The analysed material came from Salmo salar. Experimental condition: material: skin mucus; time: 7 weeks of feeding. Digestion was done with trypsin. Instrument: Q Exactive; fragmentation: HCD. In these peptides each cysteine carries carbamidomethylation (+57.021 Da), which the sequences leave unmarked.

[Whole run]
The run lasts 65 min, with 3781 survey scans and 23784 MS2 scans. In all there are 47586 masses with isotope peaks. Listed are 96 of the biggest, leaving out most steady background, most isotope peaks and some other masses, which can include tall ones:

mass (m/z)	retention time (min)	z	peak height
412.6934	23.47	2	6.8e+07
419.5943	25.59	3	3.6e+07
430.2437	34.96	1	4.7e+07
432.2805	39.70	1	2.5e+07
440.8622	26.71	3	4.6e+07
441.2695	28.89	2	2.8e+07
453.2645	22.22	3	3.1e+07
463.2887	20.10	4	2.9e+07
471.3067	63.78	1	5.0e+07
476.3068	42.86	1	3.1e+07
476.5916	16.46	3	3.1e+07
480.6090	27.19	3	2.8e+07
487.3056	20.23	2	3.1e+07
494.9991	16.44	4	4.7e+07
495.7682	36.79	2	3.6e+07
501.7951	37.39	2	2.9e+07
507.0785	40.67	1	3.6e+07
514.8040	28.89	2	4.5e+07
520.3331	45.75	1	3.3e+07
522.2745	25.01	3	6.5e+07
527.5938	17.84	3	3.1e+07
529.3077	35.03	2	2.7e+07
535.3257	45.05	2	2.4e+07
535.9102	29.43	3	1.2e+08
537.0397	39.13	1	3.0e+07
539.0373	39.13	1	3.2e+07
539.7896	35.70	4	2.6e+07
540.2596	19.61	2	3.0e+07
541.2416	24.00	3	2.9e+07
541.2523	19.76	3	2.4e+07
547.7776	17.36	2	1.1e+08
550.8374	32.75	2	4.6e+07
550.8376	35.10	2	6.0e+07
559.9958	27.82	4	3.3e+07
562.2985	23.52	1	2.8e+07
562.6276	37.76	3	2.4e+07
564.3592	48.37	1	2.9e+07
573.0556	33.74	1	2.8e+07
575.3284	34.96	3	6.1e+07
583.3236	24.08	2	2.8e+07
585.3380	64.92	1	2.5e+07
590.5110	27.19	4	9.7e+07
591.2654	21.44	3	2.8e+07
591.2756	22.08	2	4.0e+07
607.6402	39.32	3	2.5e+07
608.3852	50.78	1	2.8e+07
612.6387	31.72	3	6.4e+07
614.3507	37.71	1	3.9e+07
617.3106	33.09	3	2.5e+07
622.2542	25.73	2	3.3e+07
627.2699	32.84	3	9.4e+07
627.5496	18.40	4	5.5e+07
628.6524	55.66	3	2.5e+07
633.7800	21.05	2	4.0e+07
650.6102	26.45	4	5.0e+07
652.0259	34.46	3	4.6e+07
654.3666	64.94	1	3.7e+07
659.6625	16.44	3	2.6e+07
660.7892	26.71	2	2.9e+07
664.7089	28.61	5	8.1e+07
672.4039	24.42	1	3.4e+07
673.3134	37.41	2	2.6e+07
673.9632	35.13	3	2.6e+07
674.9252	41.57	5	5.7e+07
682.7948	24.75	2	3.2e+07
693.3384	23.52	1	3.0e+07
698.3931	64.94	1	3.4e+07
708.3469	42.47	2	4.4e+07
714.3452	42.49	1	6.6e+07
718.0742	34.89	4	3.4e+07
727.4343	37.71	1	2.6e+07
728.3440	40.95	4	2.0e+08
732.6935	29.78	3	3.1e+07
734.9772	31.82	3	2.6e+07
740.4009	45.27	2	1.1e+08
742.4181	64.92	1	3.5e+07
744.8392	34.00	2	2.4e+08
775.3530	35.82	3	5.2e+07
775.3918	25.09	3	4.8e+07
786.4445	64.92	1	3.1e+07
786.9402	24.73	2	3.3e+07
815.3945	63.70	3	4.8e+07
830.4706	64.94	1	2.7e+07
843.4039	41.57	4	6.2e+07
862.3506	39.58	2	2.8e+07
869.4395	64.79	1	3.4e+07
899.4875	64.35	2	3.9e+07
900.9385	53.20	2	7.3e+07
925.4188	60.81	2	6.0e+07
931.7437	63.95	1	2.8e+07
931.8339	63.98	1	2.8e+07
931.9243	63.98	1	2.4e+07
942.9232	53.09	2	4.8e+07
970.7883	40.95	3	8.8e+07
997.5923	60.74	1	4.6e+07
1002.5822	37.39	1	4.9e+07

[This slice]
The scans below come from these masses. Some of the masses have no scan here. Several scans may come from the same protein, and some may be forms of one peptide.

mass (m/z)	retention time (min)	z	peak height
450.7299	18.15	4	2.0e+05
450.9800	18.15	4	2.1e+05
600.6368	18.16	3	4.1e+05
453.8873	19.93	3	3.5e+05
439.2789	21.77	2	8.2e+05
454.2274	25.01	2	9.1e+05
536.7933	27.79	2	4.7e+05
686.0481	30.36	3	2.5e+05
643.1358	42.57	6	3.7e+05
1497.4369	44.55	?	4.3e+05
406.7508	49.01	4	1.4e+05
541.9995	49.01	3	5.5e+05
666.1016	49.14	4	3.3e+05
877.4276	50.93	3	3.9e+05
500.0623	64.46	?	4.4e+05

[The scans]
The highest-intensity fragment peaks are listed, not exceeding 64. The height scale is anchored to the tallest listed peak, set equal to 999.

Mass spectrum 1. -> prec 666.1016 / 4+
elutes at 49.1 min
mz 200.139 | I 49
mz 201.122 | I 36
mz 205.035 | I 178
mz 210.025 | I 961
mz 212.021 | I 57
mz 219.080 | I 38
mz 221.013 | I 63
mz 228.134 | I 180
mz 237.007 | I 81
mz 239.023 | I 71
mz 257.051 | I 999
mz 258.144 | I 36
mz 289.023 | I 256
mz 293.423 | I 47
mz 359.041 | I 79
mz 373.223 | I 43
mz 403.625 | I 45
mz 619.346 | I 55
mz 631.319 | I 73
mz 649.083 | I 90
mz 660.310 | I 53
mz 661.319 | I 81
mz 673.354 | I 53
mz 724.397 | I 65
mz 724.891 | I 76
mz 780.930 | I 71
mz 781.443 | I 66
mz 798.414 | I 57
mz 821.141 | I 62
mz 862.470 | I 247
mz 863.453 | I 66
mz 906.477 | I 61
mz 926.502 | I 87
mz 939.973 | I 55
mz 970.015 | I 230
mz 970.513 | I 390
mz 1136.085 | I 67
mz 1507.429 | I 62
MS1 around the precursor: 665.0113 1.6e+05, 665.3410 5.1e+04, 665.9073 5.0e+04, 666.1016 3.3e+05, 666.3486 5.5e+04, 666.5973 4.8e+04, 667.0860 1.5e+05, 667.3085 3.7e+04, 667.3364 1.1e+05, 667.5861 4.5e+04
Top candidate: INYSMLSQYISRPICFVGRVEK selected as M+1
Est. probability: 90%
Lower-ranked matches: none close
From: Replication protein A 14 kDa subunit (RFA3, B9ENM2)
Peak identities:
ion	m/z
y16++ iso1	970.513
y14++	862.470
y16++	970.015
b2+	228.134
y15++	926.502
y13++	780.930
y12++	724.397
a2+	200.139
y2-H2O+	258.144

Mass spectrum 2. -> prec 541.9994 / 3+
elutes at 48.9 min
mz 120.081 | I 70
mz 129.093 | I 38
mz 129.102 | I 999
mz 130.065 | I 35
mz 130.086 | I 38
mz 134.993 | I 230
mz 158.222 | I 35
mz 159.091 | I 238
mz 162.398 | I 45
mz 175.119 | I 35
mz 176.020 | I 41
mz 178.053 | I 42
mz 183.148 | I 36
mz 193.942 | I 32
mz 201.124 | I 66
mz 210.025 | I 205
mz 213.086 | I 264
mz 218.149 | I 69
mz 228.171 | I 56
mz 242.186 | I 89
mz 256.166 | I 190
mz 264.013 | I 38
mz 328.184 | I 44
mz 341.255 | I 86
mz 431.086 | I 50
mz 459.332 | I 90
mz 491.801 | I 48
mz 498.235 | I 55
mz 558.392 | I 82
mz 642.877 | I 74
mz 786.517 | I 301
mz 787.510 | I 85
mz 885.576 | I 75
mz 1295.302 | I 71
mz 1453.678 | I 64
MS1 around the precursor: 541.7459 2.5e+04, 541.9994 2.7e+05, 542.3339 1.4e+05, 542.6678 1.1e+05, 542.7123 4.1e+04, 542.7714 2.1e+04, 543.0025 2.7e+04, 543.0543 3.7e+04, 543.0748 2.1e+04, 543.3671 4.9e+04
Top candidate: LKVPDWVDIVKLAK
Est. probability: 99%
Lower-ranked matches: none close
From: Small ribosomal subunit protein eS19 (RS19, C0H7C4)
Peak identities:
ion	m/z
y1-H2O+	129.102
y7+	786.517
immonium W	159.091
y4+	459.332
b2+	242.186
b3+	341.255
y5+	558.392
y8+	885.576
y2+	218.149
y2-NH3+	201.124
int VPDW	498.235
int VDI	328.184
y1-NH3+	130.086

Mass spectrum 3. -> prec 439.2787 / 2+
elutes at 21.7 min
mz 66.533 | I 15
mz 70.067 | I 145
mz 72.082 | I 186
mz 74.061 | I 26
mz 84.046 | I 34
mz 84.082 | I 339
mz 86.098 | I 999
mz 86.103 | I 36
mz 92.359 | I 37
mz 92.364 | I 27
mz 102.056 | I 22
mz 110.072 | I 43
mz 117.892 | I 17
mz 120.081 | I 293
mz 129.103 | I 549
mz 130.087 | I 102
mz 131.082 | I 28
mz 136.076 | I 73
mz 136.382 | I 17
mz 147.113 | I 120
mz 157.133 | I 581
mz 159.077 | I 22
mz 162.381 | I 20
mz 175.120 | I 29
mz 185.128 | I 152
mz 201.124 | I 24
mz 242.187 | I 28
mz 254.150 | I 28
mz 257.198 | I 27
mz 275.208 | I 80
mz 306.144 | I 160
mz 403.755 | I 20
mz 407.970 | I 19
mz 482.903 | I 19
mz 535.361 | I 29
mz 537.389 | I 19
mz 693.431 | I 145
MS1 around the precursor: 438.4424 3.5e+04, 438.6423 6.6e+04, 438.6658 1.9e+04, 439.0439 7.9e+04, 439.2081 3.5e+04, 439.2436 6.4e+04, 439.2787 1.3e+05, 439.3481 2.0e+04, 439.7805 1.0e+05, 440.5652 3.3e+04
Top candidate: ALSAFLKK
Est. probability: 90%
Lower-ranked matches: none close
From: Small ribosomal subunit protein eS19 (RS19, C0H7C4)
Peak identities:
ion	m/z
immonium L/I	86.098
a2+	157.133
y1-H2O+	129.103
immonium K-NH3	84.082
immonium F	120.081
int SAF	306.144
b2+	185.128
y6+	693.431
y1+	147.113
y1-NH3+	130.087
y2+	275.208
y4+	535.361
int LK	242.187
b3-H2O+	254.150
int SA-CO	131.082
y2-H2O+	257.198
int LS	201.124
int SA	159.077

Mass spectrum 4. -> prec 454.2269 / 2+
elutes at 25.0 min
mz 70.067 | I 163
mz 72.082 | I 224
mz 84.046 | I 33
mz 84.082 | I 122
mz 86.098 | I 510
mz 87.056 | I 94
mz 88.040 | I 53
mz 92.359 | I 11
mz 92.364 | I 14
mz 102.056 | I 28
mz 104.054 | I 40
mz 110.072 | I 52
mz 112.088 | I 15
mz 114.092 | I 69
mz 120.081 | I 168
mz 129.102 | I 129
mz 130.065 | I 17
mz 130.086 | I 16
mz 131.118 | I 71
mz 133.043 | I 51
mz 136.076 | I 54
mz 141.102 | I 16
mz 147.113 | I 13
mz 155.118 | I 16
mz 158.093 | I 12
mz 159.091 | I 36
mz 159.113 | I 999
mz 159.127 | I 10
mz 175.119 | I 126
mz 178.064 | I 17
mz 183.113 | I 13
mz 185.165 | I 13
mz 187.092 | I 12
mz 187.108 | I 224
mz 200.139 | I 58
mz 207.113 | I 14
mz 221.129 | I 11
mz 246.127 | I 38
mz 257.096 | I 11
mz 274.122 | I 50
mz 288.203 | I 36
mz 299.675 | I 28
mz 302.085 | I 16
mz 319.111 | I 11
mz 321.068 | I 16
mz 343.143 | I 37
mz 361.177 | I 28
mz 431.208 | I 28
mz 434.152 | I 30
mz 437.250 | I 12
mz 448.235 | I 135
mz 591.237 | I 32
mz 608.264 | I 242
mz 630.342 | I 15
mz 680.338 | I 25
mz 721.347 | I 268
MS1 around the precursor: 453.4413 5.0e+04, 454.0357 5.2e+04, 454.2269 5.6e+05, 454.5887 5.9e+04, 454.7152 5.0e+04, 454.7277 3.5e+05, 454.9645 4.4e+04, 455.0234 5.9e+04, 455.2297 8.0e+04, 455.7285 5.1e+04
Top candidate: SVLCCLR
Est. probability: 99%
Lower-ranked matches: none close
From: Prostaglandin E synthase 3 (LOC106571940, A0A1S3MD82)
Peak identities:
ion	m/z
a2+	159.113
immonium L/I	86.098
y5+	721.347
y4+	608.264
b2+	187.108
immonium V	72.082
y3+	448.235
y1+	175.119
immonium C(cam)	133.043
int LC	274.122
int LC-CO	246.127
y2+	288.203
y4-NH3+	591.237
int LCC	434.152
y3-NH3+	431.208
y5++	361.177
int CC	321.068
immonium R-NH3	112.088
y1-NH3+	158.093

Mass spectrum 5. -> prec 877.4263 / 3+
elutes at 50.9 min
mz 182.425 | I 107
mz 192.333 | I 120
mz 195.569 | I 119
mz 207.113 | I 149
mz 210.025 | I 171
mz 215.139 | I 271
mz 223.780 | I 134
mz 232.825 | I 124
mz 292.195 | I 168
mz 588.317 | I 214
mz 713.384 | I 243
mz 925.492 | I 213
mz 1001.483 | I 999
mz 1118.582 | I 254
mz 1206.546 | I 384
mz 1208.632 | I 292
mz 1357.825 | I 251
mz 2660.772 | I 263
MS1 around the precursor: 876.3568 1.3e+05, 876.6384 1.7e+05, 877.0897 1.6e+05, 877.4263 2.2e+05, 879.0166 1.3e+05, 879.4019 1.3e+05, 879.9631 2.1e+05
Top candidate: TLSAGQPSQVSFNFYPANMGNELR selected as M+2
Est. probability: 60%
Lower-ranked matches: something else, 40%
From: Zymogen granule membrane protein 16 isoform X1 (LOC106562681, A0ABM3EVJ1), if the peptide is right
Peak identities:
ion	m/z
y9+	1001.483
b2+	215.139
y5+	588.317

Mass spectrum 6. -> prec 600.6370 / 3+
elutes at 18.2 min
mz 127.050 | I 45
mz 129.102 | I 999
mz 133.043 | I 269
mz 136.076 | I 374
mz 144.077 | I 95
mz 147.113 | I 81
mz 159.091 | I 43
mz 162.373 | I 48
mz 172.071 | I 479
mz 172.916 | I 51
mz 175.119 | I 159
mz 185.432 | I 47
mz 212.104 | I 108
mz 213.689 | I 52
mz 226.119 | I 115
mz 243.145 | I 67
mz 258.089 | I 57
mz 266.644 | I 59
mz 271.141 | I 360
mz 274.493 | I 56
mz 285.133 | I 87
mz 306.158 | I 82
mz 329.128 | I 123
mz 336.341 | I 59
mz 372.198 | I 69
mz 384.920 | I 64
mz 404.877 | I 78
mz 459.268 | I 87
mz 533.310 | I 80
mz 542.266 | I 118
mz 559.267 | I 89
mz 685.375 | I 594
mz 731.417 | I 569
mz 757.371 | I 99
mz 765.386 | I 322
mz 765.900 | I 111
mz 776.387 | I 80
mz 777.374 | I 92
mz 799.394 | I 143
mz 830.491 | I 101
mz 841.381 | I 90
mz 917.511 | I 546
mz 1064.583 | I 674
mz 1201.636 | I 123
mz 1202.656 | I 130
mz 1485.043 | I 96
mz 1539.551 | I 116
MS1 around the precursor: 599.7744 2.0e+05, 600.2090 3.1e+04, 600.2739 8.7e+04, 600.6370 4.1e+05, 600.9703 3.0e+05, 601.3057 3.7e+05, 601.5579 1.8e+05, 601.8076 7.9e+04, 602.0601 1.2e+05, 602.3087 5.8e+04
Top candidate: NGVCPAHFSVGSKNVAR
Est. probability: 99%
Lower-ranked matches: none close
From: Small ribosomal subunit protein eS19 (RS19, C0H7C4)
Peak identities:
ion	m/z
y10+	1064.583
y13++	685.375
y7+	731.417
y9+	917.511
b2+	172.071
b3+	271.141
y14++	765.386
immonium C(cam)	133.043
y1+	175.119
int CPA	329.128
y11+	1201.636
y8+	830.491
a2+	144.077
int HF	285.133
y4+	459.268
int PAH	306.158
a3+	243.145
int CP	258.089

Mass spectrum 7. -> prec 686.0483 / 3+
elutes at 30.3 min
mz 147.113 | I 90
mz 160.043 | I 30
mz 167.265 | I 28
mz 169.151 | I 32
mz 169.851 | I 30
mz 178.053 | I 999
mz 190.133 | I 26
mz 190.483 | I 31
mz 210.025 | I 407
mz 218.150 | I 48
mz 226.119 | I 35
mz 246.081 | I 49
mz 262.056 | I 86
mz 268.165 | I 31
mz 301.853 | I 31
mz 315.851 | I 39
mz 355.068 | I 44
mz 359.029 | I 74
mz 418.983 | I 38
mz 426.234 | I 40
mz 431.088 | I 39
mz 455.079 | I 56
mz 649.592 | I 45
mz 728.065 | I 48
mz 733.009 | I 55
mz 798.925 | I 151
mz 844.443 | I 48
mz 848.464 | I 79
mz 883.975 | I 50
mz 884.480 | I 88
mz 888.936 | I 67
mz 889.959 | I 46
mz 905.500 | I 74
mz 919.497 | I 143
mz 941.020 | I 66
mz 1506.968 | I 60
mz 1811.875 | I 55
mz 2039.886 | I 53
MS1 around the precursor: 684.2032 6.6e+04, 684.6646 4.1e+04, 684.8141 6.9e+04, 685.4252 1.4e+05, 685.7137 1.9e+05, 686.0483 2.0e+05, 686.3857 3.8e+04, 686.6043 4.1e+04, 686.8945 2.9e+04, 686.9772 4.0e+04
Top candidate: LTAQGTRDLDRIAGQVAAAK selected as M+1
Est. probability: 90%
Lower-ranked matches: none close
From: Small ribosomal subunit protein eS19 (RS19, C0H7C4)
Peak identities:
ion	m/z
b15++	798.925
b18++	919.497
y1+	147.113
b17++ iso1	884.480
b16++	848.464
b17++	883.975
y2+	218.150
b3-H2O+	268.165

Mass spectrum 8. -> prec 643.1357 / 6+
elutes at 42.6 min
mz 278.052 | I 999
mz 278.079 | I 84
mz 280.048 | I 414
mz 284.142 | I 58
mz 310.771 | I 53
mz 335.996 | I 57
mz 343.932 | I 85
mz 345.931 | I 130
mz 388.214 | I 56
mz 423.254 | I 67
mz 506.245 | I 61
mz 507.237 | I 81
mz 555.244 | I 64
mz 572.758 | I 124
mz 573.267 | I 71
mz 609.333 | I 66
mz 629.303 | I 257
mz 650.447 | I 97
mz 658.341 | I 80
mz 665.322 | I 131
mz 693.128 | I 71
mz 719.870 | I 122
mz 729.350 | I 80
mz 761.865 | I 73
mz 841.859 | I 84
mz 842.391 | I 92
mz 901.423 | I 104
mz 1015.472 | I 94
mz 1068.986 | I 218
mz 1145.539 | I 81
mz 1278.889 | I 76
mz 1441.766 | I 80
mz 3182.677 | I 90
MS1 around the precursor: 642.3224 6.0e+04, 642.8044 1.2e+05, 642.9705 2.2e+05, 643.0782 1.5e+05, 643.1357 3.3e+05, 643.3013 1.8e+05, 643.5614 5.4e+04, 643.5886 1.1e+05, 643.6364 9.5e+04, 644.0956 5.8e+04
Top candidate: FAFSCLGGTDQVKHENEVDLFEAIDQNESMHKR selected as M+2
Est. probability: 55%
Lower-ranked matches: something else, 45%
From: Prostaglandin E synthase 3 (LOC106571940, A0A1S3MD82), if the peptide is right
Peak identities:
ion	m/z
y10++	629.303
y9++	572.758
y7+	901.423
y12++	729.350
y5+	658.341
y8-H2O++	506.245

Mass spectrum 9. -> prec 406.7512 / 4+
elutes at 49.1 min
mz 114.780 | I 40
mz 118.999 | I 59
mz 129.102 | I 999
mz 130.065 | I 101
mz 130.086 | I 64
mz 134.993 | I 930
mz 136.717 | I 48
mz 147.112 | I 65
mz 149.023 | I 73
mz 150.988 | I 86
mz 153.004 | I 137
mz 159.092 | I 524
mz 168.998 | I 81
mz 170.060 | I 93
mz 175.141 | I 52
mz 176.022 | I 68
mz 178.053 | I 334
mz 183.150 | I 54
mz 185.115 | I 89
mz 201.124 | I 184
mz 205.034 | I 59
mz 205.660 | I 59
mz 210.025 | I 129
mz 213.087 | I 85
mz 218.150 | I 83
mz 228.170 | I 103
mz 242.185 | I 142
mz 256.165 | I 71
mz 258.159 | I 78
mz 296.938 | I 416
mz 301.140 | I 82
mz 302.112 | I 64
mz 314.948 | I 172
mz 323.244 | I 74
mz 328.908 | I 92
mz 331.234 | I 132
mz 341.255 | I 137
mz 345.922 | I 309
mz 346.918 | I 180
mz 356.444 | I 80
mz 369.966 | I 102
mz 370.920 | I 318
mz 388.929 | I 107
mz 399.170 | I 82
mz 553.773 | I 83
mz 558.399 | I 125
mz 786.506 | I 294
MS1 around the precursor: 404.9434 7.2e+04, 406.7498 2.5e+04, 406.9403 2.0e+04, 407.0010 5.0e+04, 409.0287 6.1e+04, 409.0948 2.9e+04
The same neutral mass as scan 2, at another charge and at about the same time. Recurring here: scan 2's b2+, b3+, y2+, y5+ and y7+.
Top candidate: LKVPDWVDIVKLAK
Est. probability: 99%
Lower-ranked matches: none close
From: Small ribosomal subunit protein eS19 (RS19, C0H7C4)
Peak identities:
ion	m/z
y1-H2O+	129.102
immonium W	159.092
y7+	786.506
y2-NH3+	201.124
b2+	242.185
b3+	341.255
y3+	331.234
y5+	558.399
y2+	218.150
b3-H2O+	323.244
y1+	147.112
y1-NH3+	130.086

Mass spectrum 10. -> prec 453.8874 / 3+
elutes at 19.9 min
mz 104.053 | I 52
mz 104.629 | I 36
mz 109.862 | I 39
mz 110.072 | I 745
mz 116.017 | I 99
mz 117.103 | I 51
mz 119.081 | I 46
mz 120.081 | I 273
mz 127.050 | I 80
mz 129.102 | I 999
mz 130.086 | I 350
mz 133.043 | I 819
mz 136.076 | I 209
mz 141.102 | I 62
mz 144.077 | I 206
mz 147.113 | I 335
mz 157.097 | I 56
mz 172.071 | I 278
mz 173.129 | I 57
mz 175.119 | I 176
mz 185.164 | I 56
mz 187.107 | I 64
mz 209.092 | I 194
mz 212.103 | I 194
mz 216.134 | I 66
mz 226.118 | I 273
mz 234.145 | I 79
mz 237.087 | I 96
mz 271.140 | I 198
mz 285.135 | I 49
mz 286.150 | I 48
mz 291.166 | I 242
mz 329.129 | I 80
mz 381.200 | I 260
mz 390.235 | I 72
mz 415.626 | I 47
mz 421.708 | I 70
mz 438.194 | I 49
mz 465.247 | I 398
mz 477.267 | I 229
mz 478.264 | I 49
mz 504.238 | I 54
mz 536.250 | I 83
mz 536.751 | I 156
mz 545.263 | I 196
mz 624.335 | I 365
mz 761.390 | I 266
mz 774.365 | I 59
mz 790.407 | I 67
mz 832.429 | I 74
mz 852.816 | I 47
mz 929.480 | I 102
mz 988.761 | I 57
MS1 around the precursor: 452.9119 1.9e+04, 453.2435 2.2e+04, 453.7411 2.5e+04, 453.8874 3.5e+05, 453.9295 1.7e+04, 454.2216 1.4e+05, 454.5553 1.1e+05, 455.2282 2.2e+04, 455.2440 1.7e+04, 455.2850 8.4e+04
Relative to scan 6, the neutral mass is about 440.25 Da lighter. The peaks in common include that scan's b2+ and b3+. Shifted by that mass: that scan's y7+ to 291.166 (y3+ here), y8+ to 390.235 (y4+ here), y9+ to 477.267 (y5+ here), y10+ to 624.335 (y6+ here), y11+ to 761.390 (y7+ here).
Top candidate: NGVCPAHFSVGSK
Est. probability: 99%
Lower-ranked matches: none close
From: Small ribosomal subunit protein eS19 (RS19, C0H7C4)
Peak identities:
ion	m/z
y1-H2O+	129.102
immonium C(cam)	133.043
immonium H	110.072
y9++	465.247
y6+	624.335
y1-NH3+	130.086
y1+	147.113
b2+	172.071
immonium F	120.081
y7+	761.390
y7++	381.200
y3+	291.166
y5+	477.267
a2+	144.077
b3+	271.140
y10++	545.263
y10-NH3++	536.751
y9+	929.480
y10-H2O++	536.250
int CPA	329.129
y2+	234.145
y8+	832.429
y4+	390.235
y2-H2O+	216.134
y4-NH3++	187.107
int GV	157.097
int HF	285.135

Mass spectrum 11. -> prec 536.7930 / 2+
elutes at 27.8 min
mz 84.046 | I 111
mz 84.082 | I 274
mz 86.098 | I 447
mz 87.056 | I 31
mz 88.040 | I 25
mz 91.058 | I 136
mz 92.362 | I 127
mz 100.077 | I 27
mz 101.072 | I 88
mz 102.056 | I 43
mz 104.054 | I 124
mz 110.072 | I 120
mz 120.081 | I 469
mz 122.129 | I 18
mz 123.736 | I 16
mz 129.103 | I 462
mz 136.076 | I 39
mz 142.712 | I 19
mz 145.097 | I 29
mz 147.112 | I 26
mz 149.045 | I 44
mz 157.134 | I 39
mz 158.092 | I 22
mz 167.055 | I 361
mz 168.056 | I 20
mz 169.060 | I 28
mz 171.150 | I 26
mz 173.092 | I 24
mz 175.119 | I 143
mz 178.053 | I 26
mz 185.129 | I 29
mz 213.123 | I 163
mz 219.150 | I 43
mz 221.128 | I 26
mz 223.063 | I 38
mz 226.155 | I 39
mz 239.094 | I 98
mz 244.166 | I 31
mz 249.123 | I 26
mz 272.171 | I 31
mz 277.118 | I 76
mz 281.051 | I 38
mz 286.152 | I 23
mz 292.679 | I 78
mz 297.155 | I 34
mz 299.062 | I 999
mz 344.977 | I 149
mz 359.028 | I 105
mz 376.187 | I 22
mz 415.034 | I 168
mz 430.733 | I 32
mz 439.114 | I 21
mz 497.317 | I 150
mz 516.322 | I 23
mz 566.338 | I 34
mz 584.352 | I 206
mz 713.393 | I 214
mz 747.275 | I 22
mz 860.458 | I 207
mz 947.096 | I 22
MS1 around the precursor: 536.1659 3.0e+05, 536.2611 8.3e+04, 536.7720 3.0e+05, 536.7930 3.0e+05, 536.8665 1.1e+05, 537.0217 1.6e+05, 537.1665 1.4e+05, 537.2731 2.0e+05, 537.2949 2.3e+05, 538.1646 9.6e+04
Top candidate: (+42.01)-AVFESPKPR
Est. probability: 99%
Lower-ranked matches: none close
From: Replication protein A 14 kDa subunit (RFA3, B9ENM2)
Peak identities:
ion	m/z
immonium F	120.081
immonium K-NH3	84.082
y6+	713.393
y7+	860.458
y5+	584.352
b2+	213.123
y4+	497.317
y1+	175.119
immonium E-H2O	84.046
y5++	292.679
immonium E	102.056
y5-H2O+	566.338
y7++	430.733
y2+	272.171
a2+	185.129
int VFE	376.187
y1-NH3+	158.092

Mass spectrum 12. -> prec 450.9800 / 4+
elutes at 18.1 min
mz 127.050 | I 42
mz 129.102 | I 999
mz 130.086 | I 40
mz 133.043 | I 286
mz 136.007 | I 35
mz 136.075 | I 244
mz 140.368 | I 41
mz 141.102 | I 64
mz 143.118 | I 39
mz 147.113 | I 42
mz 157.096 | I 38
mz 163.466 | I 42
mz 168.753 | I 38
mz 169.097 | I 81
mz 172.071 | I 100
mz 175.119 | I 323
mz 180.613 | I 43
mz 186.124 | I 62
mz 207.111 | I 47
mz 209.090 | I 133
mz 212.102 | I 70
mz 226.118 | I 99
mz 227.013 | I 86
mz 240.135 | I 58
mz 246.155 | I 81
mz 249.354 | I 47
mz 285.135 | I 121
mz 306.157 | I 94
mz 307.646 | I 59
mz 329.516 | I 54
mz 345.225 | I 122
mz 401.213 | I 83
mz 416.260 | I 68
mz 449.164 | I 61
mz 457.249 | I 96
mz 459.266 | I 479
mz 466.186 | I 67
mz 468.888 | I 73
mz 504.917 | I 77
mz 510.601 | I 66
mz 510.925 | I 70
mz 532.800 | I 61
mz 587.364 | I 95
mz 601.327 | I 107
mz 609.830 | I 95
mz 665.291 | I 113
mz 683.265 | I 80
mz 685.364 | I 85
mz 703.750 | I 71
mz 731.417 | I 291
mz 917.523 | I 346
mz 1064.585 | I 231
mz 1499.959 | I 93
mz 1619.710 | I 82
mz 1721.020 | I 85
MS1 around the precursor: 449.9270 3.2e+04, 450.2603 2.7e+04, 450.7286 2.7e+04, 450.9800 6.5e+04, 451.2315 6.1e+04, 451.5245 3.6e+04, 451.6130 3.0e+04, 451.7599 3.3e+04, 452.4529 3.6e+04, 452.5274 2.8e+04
Top candidate: NGVCPAHFSVGSKNVAR selected as M+1
Est. probability: 99%
Lower-ranked matches: none close
From: Small ribosomal subunit protein eS19 (RS19, C0H7C4)
Peak identities:
ion	m/z
y4+	459.266
y9+	917.523
y1+	175.119
y7+	731.417
immonium C(cam)	133.043
y10+	1064.585
y3+	345.225
y11++	601.327
b2+	172.071
y13+++	457.249
y5+	587.364
int PAH	306.157
y13++	685.364
y11+++	401.213
y2+	246.155
int CPAH	466.186
y14+++	510.601
y10++	532.800

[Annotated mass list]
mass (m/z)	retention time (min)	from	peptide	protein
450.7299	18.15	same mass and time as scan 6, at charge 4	NGVCPAHFSVGSKNVAR	RS19
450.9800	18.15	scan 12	NGVCPAHFSVGSKNVAR selected as M+1	RS19
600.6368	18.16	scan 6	NGVCPAHFSVGSKNVAR	RS19
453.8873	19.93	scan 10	NGVCPAHFSVGSK	RS19
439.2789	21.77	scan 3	ALSAFLKK	RS19
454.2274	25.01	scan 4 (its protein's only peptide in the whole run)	SVLCCLR	Prostaglandin E synthase 3 (A0A1S3MD82) (rests on one peptide)
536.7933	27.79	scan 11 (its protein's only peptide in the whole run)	(+42.01)-AVFESPKPR	RFA3 (rests on one peptide)
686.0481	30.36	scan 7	LTAQGTRDLDRIAGQVAAAK selected as M+1	RS19
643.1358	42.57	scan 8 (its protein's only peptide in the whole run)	FAFSCLGGTDQVKHENEVDLFEAIDQNESMHKR selected as M+2 (uncertain)	Prostaglandin E synthase 3 (A0A1S3MD82), if the peptide is right (rests on one peptide)
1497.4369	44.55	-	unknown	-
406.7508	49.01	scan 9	LKVPDWVDIVKLAK	RS19
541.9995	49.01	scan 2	LKVPDWVDIVKLAK	RS19
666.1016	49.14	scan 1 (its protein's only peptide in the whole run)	INYSMLSQYISRPICFVGRVEK selected as M+1	RFA3 (rests on one peptide)
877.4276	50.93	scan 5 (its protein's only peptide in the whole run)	TLSAGQPSQVSFNFYPANMGNELR selected as M+2 (uncertain)	Zymogen granule membrane protein 16 isoform X1 (A0ABM3EVJ1), if the peptide is right (rests on one peptide)
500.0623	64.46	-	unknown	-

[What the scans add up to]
- Scans 1 and 11: 2 peptides of Replication protein A 14 kDa subunit (RFA3, B9ENM2). These scans cover residues 2-32 of its 121 residues.
- Scans 2, 3, 6, 7, 9, 10 and 12: 5 peptides of Small ribosomal subunit protein eS19 (RS19, C0H7C4). These scans cover residues 17-24, 28-41, 85-101 and 123-142 of its 152 residues.